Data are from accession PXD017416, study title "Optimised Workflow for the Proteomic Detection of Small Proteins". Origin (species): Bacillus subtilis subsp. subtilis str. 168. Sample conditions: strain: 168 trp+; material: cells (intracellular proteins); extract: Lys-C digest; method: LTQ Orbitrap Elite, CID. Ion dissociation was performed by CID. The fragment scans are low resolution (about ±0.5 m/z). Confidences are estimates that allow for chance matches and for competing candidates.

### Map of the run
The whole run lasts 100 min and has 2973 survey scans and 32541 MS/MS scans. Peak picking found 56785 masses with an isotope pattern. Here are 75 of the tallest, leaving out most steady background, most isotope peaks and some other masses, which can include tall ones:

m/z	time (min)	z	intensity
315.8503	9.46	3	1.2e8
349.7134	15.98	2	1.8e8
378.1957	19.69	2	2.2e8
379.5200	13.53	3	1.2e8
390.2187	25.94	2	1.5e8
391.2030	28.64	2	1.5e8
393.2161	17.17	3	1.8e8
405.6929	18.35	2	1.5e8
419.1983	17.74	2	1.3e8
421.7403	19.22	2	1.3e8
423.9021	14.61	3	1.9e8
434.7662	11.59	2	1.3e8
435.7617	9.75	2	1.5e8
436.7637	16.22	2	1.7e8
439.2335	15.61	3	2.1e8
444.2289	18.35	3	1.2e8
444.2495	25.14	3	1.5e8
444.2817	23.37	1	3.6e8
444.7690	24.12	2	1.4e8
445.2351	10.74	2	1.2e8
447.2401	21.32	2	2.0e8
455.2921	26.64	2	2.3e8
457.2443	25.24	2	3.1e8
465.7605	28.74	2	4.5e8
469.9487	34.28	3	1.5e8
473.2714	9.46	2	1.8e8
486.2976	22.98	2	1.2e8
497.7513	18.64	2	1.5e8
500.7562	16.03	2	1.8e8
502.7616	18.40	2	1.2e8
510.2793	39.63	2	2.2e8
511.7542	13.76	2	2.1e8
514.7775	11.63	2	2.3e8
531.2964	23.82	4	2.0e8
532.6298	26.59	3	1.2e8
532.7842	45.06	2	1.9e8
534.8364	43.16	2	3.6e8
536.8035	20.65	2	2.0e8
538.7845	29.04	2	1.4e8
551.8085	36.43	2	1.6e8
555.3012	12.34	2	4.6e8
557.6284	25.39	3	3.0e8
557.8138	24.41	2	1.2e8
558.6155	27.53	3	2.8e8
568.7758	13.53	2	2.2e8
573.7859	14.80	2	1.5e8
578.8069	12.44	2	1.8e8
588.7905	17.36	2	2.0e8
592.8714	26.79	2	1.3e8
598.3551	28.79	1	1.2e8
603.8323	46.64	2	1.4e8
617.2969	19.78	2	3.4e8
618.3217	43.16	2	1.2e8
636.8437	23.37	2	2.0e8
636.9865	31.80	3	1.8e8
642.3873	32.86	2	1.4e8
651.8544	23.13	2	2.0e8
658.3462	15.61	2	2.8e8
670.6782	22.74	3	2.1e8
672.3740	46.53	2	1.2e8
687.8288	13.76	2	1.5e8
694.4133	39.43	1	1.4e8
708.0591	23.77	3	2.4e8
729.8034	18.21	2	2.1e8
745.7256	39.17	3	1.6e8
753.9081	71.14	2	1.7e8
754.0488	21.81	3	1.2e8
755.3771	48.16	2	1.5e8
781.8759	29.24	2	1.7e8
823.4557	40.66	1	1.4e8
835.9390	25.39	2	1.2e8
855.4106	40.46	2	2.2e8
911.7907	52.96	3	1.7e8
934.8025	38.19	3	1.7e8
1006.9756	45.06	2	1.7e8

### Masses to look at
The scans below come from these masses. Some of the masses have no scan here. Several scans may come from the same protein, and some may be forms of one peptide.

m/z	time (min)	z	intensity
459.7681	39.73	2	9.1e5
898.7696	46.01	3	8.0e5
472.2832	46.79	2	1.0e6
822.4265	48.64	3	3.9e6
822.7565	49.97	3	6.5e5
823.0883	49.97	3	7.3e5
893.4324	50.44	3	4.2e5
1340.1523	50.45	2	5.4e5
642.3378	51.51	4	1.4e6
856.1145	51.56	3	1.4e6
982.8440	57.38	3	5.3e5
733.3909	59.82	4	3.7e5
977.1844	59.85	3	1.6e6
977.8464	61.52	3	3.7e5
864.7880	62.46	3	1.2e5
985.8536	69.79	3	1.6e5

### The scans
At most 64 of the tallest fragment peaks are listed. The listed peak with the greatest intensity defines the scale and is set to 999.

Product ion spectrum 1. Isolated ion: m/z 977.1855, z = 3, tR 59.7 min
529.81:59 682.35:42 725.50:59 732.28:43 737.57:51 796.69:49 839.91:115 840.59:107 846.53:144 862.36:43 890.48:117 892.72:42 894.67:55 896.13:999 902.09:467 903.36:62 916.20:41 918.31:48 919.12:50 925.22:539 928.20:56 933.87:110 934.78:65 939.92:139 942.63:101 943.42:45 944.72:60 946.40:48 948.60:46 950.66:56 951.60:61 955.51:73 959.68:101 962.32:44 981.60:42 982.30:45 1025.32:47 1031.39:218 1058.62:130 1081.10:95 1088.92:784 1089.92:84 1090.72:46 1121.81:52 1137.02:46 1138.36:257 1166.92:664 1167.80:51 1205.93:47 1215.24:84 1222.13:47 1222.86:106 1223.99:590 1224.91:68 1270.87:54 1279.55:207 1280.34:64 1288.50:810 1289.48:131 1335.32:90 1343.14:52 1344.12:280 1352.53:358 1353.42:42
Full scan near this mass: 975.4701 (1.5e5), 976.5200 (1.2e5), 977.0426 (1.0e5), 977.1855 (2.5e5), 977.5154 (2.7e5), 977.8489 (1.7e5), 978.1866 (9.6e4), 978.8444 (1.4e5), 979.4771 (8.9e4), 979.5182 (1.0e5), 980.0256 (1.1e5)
Best candidate: LLQENGVDVIGISEVTGFPEIMDGRLK
Certainty: near certain
Source protein: Bifunctional purine biosynthesis protein PurH (purH, P12048)
Assigned peaks: y(15)(2+) at 839.91; y(16)(2+) at 896.13; y(25)(3+) at 902.09; y(17)(2+) at 925.22; y(18)(2+) at 981.60; y(19)(2+) at 1031.39; y(9) at 1058.62; y(20)(2+) at 1088.92; b(11) at 1138.36; y(22)(2+) at 1166.92; y(23)(2+) at 1223.99; y(24)-NH3(2+) or y(24)-H2O(2+) at 1279.55; y(24)(2+) at 1288.50; b(25)(2+) at 1335.32; y(25)(2+) at 1352.53

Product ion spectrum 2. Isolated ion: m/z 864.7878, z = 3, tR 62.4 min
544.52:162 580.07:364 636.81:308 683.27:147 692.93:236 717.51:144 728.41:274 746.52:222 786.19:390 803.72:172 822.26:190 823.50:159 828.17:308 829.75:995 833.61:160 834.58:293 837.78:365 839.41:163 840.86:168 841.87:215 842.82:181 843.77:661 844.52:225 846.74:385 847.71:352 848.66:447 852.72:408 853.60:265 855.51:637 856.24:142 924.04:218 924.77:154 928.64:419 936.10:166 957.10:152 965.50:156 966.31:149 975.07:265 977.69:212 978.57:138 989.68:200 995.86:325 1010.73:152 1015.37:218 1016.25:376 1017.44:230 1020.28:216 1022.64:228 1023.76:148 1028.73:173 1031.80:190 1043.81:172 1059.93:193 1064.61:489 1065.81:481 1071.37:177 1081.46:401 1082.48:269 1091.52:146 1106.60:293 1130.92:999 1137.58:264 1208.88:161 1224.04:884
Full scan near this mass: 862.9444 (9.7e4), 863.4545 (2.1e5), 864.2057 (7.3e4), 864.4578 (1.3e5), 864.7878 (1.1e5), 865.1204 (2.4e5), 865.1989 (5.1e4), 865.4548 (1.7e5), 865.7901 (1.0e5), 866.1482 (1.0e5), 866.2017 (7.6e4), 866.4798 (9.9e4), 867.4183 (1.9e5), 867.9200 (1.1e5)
Best candidate: (+26)-VFRHTAAYDALIADYLTNVVGEK
Certainty: likely
Source protein: Bifunctional purine biosynthesis protein PurH (purH, P12048), if the peptide is right
Assigned peaks: b(9)(2+) at 544.52; b(10)(2+) at 580.07; b(11)(2+) at 636.81; b(12)(2+) at 692.93; b(13)(2+) or y(7)-H2O at 728.41; y(7) at 746.52; b(14)(2+) at 786.19; b(16)(2+) at 924.04; y(9) at 1022.64; y(9) 13C at 1023.76; b(18)(2+) at 1031.80; b(19)(2+) at 1081.46; b(20)(2+) at 1130.92; y(10) at 1137.58; b(22)(2+) at 1224.04

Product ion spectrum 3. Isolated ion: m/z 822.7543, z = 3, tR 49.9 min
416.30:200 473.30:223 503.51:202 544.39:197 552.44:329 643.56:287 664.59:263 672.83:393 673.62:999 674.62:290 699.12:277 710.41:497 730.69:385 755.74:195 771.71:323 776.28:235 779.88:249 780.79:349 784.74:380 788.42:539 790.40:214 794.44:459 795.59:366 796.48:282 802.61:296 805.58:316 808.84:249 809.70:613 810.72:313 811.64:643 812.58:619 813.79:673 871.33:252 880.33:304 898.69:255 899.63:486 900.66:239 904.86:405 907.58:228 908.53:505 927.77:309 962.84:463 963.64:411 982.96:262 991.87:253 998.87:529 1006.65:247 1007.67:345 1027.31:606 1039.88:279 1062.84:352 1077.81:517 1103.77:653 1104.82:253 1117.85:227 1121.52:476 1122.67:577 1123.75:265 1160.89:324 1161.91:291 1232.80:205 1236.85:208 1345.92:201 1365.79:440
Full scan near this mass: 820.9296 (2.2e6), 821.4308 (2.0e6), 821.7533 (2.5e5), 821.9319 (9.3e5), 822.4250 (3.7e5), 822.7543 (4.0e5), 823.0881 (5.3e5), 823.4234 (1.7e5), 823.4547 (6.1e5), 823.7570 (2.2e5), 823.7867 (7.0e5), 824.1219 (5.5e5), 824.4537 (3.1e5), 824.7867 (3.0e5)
Best candidate: NHQDVTVIVDPADYSPVLN(deam)QIK
Certainty: toss-up
Other contenders: NHQDVTVIVDPADYSPVLNQ(deam)IK (long shot); N(deam)HQDVTVIVDPADYSPVLNQIK (long shot); NHQ(deam)DVTVIVDPADYSPVLNQIK (long shot)
The site of the modification is ambiguous.
Source protein: Bifunctional purine biosynthesis protein PurH (purH, P12048)
Assigned peaks (best match): y(12)-H2O(2+) at 664.59; y(12)(2+) at 673.62; y(14)(2+) at 780.79; b(14)(2+) at 784.74; b(7) at 794.44; y(7) at 812.58; y(8) at 899.63; y(8) 13C at 900.66; b(8) at 907.58; b(18)(2+) at 982.96; b(9) at 1006.65; b(19)(2+) at 1039.88; y(9) at 1062.84; b(10) at 1121.52; b(21)(2+) at 1160.89; y(12) at 1345.92

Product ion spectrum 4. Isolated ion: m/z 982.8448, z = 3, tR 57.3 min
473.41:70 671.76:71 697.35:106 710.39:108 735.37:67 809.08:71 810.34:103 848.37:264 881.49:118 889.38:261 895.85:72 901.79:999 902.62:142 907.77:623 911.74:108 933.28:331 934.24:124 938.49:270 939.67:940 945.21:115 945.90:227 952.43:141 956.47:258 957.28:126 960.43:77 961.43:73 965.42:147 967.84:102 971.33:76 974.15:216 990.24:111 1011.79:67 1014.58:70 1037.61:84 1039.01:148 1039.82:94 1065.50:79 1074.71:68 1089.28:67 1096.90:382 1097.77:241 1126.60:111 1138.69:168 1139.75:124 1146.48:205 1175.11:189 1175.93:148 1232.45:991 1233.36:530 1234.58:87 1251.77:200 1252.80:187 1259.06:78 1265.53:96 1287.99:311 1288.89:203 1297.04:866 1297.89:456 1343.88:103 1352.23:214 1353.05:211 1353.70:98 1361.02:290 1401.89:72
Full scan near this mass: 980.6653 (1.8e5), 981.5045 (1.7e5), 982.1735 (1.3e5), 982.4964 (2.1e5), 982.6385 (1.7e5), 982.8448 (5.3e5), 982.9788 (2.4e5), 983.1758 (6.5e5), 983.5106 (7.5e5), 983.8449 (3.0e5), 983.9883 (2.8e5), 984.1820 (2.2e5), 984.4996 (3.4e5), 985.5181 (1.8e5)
Best candidate: LLQEN(deam)GVN(deam)VIGISEVTGFPEIM(ox)DGRLK
Certainty: toss-up
Source protein: a variant or close relative of Bifunctional purine biosynthesis protein PurH (purH, P12048), if the peptide is right
Assigned peaks: y(4) at 473.41; y(6) at 735.37; y(7) at 848.37; y(25)(3+) at 907.77; y(17)(2+) at 933.28; b(9)-NH3 at 952.43; y(8)-NH3 at 960.43; y(19)(2+) at 1039.01; b(10)-NH3 at 1065.50; y(9) at 1074.71; y(20)(2+) at 1096.90; y(21)(2+) at 1146.48; y(22)(2+) at 1175.11; y(23)(2+) at 1232.45; y(24)(2+) at 1297.04; y(25)(2+) at 1361.02

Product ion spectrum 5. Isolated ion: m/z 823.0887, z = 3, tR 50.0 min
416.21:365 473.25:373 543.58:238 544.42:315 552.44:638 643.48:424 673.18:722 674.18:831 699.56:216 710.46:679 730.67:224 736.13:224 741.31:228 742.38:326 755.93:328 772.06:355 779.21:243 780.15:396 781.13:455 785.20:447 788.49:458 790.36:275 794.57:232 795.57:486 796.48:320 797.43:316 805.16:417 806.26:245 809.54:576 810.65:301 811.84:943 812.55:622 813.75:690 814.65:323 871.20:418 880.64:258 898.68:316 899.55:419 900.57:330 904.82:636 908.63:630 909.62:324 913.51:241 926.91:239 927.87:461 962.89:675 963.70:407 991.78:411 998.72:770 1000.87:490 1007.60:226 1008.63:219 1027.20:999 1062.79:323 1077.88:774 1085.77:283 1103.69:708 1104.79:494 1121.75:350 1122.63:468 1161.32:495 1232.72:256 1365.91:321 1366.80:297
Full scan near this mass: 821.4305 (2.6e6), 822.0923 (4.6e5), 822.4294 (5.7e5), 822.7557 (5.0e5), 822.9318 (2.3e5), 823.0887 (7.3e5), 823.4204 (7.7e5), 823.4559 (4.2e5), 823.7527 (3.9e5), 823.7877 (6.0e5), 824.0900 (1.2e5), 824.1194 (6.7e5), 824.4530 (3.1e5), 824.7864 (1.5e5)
Best candidate: N(deam)HQDVTVIVDPADYSPVLNQIK via the M+1 peak
Certainty: long shot
Other contenders: N(deam)HQDVTVIVDPADYSPVLN(deam)QIK (long shot); N(deam)HQDVTVIVDPADYSPVLNQ(deam)IK (long shot); NHQ(deam)DVTVIVDPADYSPVLN(deam)QIK (long shot)
Source protein: Bifunctional purine biosynthesis protein PurH (purH, P12048), if the peptide is right
Assigned peaks (best match): y(12)(2+) at 673.18; y(13)(2+) at 730.67; y(14)(2+) at 780.15; b(14)(2+) at 785.20; y(7)-NH3 at 794.57; b(7) at 795.57; b(7) 13C at 796.48; y(7) at 811.84; y(8)-H2O or a(8) at 880.64; y(8) at 898.68; b(8) at 908.63; b(8) 13C at 909.62; b(17)(2+) at 926.91; b(9) at 1007.60; b(10) at 1122.63

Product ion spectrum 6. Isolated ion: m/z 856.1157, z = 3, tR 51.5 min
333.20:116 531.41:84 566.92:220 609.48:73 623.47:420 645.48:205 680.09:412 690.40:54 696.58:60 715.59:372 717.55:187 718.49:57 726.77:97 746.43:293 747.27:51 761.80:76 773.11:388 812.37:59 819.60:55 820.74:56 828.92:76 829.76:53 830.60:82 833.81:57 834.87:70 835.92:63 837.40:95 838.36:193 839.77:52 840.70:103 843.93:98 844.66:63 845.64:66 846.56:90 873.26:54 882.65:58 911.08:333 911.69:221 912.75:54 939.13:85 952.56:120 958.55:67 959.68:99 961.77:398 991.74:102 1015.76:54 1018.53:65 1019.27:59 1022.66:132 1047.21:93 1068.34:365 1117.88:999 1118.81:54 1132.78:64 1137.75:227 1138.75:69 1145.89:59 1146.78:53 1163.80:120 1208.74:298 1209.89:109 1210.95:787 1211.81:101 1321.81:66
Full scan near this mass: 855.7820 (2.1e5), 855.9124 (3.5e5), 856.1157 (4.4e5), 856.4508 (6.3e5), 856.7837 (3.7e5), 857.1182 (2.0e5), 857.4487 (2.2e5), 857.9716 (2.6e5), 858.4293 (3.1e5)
Best candidate: VFRHTAAYDALIADYLTNVVGEK
Certainty: near certain
Source protein: Bifunctional purine biosynthesis protein PurH (purH, P12048)
Assigned peaks: y(3) at 333.20; y(5) at 531.41; b(10)(2+) at 566.92; b(11)(2+) or b(5)-H2O at 623.47; y(6) at 645.48; b(12)(2+) at 680.09; b(13)(2+) at 715.59; y(7) at 746.43; y(7) 13C at 747.27; b(14)(2+) at 773.11; b(15)-H2O(2+) at 845.64; b(16)(2+) at 911.08; b(17)-H2O(2+) at 952.56; b(17)(2+) at 961.77; b(18)(2+) at 1018.53; y(9) at 1022.66; b(19)(2+) at 1068.34; b(20)(2+) at 1117.88; b(10) at 1132.78; y(10) at 1137.75; y(10) 13C at 1138.75; y(11) at 1208.74; y(11) 13C at 1209.89; b(22)(2+) at 1210.95; y(12) at 1321.81

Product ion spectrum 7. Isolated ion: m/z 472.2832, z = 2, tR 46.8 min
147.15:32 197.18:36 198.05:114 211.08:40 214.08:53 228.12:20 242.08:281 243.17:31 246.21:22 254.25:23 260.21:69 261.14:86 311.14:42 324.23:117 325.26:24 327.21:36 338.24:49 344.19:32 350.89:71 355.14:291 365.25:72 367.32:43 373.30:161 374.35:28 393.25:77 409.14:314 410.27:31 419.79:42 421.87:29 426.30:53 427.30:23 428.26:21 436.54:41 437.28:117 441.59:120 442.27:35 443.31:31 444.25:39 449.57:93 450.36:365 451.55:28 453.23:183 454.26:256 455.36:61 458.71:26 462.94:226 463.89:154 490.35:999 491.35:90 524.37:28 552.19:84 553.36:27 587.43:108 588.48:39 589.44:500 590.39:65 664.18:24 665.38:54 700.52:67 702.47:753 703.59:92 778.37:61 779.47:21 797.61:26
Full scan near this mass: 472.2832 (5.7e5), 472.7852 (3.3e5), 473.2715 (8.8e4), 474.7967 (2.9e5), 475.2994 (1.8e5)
Best candidate: (+26)-TNLVPFVK
Certainty: toss-up
Source protein: Bifunctional purine biosynthesis protein PurH (purH, P12048), if the peptide is right
Assigned peaks: y(1) at 147.15; a(2) at 214.08; b(2) at 242.08; y(2) at 246.21; a(3) at 327.21; b(3)-NH3 at 338.24; b(3) at 355.14; y(3) at 393.25; y(7)(2+) at 409.14; a(4) at 426.30; b(4)-NH3 at 437.28; b(4) at 454.26; b(4) 13C at 455.36; y(4) at 490.35; y(4) 13C at 491.35; y(5) at 589.44; y(5) 13C at 590.39; y(6) at 702.47; y(6) 13C at 703.59

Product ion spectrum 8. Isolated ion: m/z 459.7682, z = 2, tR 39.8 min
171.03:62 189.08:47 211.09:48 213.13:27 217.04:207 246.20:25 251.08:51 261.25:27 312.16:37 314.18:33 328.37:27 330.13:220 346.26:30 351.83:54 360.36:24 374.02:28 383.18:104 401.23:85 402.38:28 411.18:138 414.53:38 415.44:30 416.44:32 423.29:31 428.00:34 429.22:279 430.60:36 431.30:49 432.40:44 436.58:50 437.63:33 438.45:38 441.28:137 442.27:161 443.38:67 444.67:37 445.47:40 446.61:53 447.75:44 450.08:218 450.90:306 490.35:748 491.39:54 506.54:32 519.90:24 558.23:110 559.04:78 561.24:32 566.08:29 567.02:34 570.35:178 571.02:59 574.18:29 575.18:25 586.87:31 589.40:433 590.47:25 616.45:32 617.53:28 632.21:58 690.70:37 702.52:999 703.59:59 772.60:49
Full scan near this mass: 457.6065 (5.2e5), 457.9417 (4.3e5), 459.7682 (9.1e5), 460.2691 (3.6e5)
Best candidate: TN(deam)LVPFVK
Certainty: near certain
Source protein: Bifunctional purine biosynthesis protein PurH (purH, P12048)
Assigned peaks: a(2) at 189.08; b(2) at 217.04; y(2) at 246.20; b(3)-H2O at 312.16; b(3) at 330.13; a(4) at 401.23; b(4)-H2O at 411.18; b(4) at 429.22; p-H2O(2+) at 450.90; y(4) at 490.35; y(4) 13C at 491.39; y(5) at 589.40; y(5) 13C at 590.47; y(6) at 702.52; y(6) 13C at 703.59

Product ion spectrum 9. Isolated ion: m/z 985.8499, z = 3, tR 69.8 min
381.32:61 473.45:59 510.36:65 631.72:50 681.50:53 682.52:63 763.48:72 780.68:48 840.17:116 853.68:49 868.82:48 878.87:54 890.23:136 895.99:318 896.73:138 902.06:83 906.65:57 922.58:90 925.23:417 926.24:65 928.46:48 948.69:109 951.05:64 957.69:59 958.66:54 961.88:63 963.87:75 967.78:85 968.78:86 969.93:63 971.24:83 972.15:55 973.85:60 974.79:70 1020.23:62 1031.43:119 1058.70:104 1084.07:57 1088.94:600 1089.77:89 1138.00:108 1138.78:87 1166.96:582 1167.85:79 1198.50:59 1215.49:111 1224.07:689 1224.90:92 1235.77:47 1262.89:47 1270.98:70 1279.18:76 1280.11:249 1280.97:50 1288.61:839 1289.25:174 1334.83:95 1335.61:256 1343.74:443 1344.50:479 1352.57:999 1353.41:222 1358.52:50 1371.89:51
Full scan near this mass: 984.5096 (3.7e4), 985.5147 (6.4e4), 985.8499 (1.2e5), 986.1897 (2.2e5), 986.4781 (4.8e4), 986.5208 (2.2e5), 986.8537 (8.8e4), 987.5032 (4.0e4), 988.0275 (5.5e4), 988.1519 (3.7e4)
Against scan 1, this peptide measures about 25.99 Da heavier. Recurring here: scan 1's y(17)(2+), y(19)(2+), y(20)(2+), y(22)(2+), y(23)(2+), y(24)(2+), y(25)(2+) and y(25)(3+).
Best candidate: (+26)-LLQENGVDVIGISEVTGFPEIMDGRLK
Certainty: likely
Source protein: Bifunctional purine biosynthesis protein PurH (purH, P12048), if the peptide is right
Assigned peaks: b(3) at 381.32; y(4) at 473.45; b(4) at 510.36; b(6) at 681.50; b(7)-NH3 at 763.48; y(15)(2+) at 840.17; y(16)(2+) at 896.73; y(25)(3+) at 902.06; y(17)(2+) at 925.23; y(19)(2+) at 1031.43; y(9) at 1058.70; y(20)(2+) at 1088.94; y(21)(2+) at 1138.00; y(22)(2+) at 1166.96; y(23)(2+) at 1224.07; y(24)(2+) at 1288.61; y(25)(2+) at 1352.57

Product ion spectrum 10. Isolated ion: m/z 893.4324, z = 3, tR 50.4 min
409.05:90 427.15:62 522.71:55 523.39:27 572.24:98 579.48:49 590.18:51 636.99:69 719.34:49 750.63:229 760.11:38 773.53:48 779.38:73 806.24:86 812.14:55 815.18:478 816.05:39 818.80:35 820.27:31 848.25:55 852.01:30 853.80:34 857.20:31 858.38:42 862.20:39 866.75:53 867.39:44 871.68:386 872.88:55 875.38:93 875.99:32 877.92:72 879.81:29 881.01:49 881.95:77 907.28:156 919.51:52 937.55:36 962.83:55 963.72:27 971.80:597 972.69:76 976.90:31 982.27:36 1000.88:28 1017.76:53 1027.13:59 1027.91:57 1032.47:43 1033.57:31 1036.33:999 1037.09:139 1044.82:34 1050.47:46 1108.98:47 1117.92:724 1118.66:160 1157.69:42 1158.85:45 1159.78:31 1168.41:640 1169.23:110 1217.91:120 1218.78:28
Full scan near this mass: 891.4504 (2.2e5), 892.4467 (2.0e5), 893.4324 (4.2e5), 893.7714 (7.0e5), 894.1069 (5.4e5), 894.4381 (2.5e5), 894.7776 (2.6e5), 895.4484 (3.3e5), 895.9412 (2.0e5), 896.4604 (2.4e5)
Best candidate: EDVTYEEAIENIDIGGPGMLRAASK
Certainty: very likely
Source protein: Bifunctional purine biosynthesis protein PurH (purH, P12048)
Assigned peaks: b(4)-H2O at 427.15; y(12)(2+) at 579.48; y(13)(2+) at 636.99; y(15)(2+) at 750.63; y(16)(2+) at 815.18; y(17)(2+) at 871.68; b(16)(2+) at 875.38; y(18)(2+) at 907.28; y(19)(2+) at 971.80; b(9)-H2O at 1032.47; b(9)-H2O 13C at 1033.57; y(20)(2+) at 1036.33; b(9) at 1050.47; y(21)(2+) at 1117.92; y(12) at 1157.69; y(22)(2+) at 1168.41; y(23)(2+) at 1217.91

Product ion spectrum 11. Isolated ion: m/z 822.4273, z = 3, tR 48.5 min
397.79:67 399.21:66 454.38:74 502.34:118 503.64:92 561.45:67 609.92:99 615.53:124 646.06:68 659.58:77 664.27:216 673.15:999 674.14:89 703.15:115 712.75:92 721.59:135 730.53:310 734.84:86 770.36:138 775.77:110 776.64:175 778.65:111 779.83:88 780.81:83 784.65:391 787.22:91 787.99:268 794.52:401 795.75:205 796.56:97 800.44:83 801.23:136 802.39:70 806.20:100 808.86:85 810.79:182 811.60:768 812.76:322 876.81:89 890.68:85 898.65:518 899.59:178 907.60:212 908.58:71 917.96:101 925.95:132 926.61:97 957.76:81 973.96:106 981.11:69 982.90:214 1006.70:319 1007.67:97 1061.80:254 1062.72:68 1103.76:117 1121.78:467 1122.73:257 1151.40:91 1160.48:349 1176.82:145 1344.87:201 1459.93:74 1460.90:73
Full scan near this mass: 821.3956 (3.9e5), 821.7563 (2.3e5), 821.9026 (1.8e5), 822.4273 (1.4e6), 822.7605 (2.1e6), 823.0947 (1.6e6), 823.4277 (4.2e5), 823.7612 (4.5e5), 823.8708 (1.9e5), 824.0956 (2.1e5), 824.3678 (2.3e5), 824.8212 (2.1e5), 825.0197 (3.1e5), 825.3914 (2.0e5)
Best candidate: NHQDVTVIVDPADYSPVLNQIK
Certainty: near certain
Source protein: Bifunctional purine biosynthesis protein PurH (purH, P12048)
Assigned peaks: b(7)(2+) at 397.79; b(8)(2+) at 454.38; y(4) at 502.34; b(10)(2+) at 561.45; b(11)(2+) at 609.92; y(5) at 615.53; y(12)(2+) at 673.15; b(13)(2+) at 703.15; y(13)-H2O(2+) at 721.59; y(13)(2+) at 730.53; b(14)(2+) at 784.65; b(7) at 794.52; y(7) at 811.60; y(7) 13C at 812.76; b(16)(2+) at 876.81; y(8) at 898.65; y(8) 13C at 899.59; b(8) at 907.60; b(8) 13C at 908.58; b(17)(2+) at 925.95; b(18)(2+) at 982.90; b(9) at 1006.70; b(9) 13C at 1007.67; y(9) at 1061.80; y(9) 13C at 1062.72; b(20)(2+) or b(10)-H2O at 1103.76; b(10) at 1121.78; b(10) 13C at 1122.73; b(21)-H2O(2+) at 1151.40; b(21)(2+) at 1160.48; y(10) at 1176.82; y(12) at 1344.87; y(13) at 1459.93; y(13) 13C at 1460.90

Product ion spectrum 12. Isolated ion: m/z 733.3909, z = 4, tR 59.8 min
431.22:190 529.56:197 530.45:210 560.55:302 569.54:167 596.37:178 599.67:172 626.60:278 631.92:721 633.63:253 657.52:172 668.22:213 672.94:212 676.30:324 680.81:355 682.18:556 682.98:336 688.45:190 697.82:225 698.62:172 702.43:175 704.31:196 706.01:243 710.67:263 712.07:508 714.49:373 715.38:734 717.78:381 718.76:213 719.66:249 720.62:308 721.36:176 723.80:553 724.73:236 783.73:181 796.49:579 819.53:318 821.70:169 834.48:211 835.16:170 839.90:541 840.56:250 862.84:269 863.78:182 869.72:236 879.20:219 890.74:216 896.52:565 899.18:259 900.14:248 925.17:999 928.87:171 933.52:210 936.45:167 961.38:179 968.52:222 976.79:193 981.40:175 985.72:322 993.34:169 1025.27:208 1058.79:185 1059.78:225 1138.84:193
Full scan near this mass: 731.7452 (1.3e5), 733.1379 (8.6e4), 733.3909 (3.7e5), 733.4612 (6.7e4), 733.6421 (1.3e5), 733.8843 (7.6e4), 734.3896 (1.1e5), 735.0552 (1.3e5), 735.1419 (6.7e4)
Best candidate: LLQENGVDVIGISEVTGFPEIMDGRLK via the M+1 peak
Certainty: very likely
Source protein: Bifunctional purine biosynthesis protein PurH (purH, P12048)
Assigned peaks: y(15)(3+) at 560.55; y(11)(2+) at 631.92; y(14)(2+) at 796.49; b(16)(2+) at 834.48; y(15)(2+) at 839.90; y(16)(2+) at 896.52; y(17)(2+) at 925.17; b(18)(2+) at 936.45; y(8) at 961.38; b(9) at 968.52; y(18)(2+) at 981.40

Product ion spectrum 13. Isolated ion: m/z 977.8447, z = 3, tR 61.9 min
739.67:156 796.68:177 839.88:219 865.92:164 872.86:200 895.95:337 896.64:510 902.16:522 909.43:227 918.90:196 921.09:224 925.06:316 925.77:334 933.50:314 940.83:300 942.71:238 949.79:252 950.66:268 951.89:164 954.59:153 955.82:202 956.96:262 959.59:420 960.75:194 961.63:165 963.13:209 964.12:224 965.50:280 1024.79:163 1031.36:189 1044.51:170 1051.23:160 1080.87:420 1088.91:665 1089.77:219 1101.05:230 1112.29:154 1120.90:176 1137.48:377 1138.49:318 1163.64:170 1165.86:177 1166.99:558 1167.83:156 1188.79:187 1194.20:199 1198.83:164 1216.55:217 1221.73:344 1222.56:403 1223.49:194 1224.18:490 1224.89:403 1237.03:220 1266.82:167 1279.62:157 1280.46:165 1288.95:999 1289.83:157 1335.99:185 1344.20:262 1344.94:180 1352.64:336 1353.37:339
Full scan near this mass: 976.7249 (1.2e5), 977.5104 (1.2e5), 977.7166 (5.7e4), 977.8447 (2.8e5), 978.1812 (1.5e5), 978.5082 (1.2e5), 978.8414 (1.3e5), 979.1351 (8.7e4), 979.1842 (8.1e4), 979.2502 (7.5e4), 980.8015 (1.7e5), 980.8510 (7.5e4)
Best candidate: LLQEN(deam)GVDVIGISEVTGFPEIMDGRLK via the M+1 peak
Certainty: likely
Source protein: Bifunctional purine biosynthesis protein PurH (purH, P12048), if the peptide is right
Assigned peaks: y(14)(2+) at 796.68; y(15)(2+) at 839.88; y(16)(2+) at 896.64; y(25)(3+) at 902.16; y(17)(2+) at 925.06; y(19)(2+) at 1031.36; y(20)(2+) at 1088.91; y(22)(2+) at 1166.99; y(23)(2+) at 1224.18; y(24)(2+) at 1288.95; y(25)(2+) at 1352.64

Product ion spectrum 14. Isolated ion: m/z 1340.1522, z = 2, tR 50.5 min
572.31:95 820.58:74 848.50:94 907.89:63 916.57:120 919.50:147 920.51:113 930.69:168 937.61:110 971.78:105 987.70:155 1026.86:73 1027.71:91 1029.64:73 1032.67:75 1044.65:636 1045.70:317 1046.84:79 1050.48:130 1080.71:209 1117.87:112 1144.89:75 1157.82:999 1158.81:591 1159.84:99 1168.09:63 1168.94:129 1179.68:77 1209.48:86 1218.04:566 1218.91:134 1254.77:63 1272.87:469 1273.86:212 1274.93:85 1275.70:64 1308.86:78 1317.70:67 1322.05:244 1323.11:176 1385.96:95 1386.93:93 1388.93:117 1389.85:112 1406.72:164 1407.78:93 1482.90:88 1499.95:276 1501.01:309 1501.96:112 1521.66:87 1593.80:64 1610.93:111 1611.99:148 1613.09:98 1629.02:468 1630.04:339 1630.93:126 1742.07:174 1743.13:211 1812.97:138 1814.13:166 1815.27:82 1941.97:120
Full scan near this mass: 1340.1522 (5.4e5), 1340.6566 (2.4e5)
Best candidate: EDVTYEEAIENIDIGGPGMLRAASK via the M+1 peak
Certainty: near certain
Source protein: Bifunctional purine biosynthesis protein PurH (purH, P12048)
Assigned peaks: b(7)-H2O at 848.50; b(8)-H2O at 919.50; y(9) at 930.69; b(8) at 937.61; y(19)(2+) at 971.78; y(10) at 987.70; y(11)-NH3 at 1027.71; b(9)-H2O at 1032.67; y(11) at 1044.65; y(11) 13C at 1045.70; b(9) at 1050.48; y(21)(2+) at 1117.87; y(12) at 1157.82; y(12) 13C at 1158.81; y(22)(2+) at 1168.09; b(10) at 1179.68; y(23)(2+) at 1218.04; y(13)-H2O at 1254.77; y(13) at 1272.87; y(13) 13C at 1273.86; y(14) at 1385.96; y(14) 13C at 1386.93; b(12) at 1406.72; b(12) 13C at 1407.78; y(15)-NH3 at 1482.90; y(15) at 1499.95; y(15) 13C at 1501.01; b(13) at 1521.66; y(16)-H2O at 1610.93; y(16)-NH3 at 1611.99; y(16)-NH3 13C at 1613.09; y(16) at 1629.02; y(16) 13C at 1630.04; y(17) at 1742.07; y(17) 13C at 1743.13; y(18) at 1812.97; y(18) 13C at 1814.13

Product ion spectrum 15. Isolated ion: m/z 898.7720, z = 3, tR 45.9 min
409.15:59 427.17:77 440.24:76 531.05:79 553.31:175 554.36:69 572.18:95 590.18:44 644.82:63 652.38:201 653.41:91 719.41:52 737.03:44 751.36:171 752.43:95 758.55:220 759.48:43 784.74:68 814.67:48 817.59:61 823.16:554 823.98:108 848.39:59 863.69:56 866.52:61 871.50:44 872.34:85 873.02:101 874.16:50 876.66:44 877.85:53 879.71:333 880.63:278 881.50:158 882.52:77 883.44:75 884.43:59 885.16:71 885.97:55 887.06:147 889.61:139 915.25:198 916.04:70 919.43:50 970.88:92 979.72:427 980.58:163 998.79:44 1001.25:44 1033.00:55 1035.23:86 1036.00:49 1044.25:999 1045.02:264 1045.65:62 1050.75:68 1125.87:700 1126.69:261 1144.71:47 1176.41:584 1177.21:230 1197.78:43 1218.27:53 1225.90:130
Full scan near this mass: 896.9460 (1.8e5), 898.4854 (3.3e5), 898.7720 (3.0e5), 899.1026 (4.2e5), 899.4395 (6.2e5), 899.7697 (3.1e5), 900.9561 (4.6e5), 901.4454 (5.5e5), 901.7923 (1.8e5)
Relative to scan 10, this peptide measures about 16.02 Da heavier. Moved by the same mass, divided by the ion's charge: scan 10's y(13)(2+) to 644.82, y(15)(2+) to 758.55, y(16)(2+) to 823.16, y(17)(2+) to 879.71, y(18)(2+) to 915.25.
Best candidate: EDVTYEEAIENIDIGGPGM(ox)LRAASK
Certainty: very likely
Source protein: Bifunctional purine biosynthesis protein PurH (purH, P12048)
Assigned peaks: b(4)-H2O at 427.17; y(13)(2+) at 644.82; y(15)(2+) at 758.55; y(16)(2+) at 823.16; b(7)-H2O at 848.39; y(17)(2+) at 879.71; y(18)(2+) at 915.25; b(8)-H2O at 919.43; y(19)(2+) at 979.72; y(20)-H2O(2+) at 1035.23; y(20)(2+) at 1044.25; y(21)(2+) at 1125.87; y(22)(2+) at 1176.41; y(23)(2+) at 1225.90

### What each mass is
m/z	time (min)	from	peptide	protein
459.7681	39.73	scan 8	TN(deam)LVPFVK	purH
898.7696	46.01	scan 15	EDVTYEEAIENIDIGGPGM(ox)LRAASK	purH
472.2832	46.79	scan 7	(+26)-TNLVPFVK (only a guess)	purH, if the peptide is right
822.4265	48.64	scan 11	NHQDVTVIVDPADYSPVLNQIK	purH
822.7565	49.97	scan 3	NHQDVTVIVDPADYSPVLN(deam)QIK (site uncertain)	purH
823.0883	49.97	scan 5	N(deam)HQDVTVIVDPADYSPVLNQIK via the M+1 peak (only a guess)	purH, if the peptide is right
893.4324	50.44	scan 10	EDVTYEEAIENIDIGGPGMLRAASK	purH
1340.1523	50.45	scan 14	EDVTYEEAIENIDIGGPGMLRAASK via the M+1 peak	purH
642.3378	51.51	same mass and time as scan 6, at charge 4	VFRHTAAYDALIADYLTNVVGEK	purH
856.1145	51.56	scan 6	VFRHTAAYDALIADYLTNVVGEK	purH
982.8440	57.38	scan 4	LLQEN(deam)GVN(deam)VIGISEVTGFPEIM(ox)DGRLK (only a guess)	a variant or close relative of purH, if the peptide is right
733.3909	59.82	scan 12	LLQENGVDVIGISEVTGFPEIMDGRLK via the M+1 peak	purH
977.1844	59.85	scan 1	LLQENGVDVIGISEVTGFPEIMDGRLK	purH
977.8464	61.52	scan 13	LLQEN(deam)GVDVIGISEVTGFPEIMDGRLK via the M+1 peak (uncertain)	purH, if the peptide is right
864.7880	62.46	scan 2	(+26)-VFRHTAAYDALIADYLTNVVGEK (uncertain)	purH, if the peptide is right
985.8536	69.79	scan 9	(+26)-LLQENGVDVIGISEVTGFPEIMDGRLK (uncertain)	purH, if the peptide is right

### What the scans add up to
- Scans 1, 3, 6, 8, 10, 11, 12, 14 and 15: 5 peptides of Bifunctional purine biosynthesis protein PurH (purH, P12048). These scans cover residues 14-21, 39-65, 113-159 and 176-198 of its 512 residues. Scans 2, 4, 5, 7, 9 and 13 may belong here too.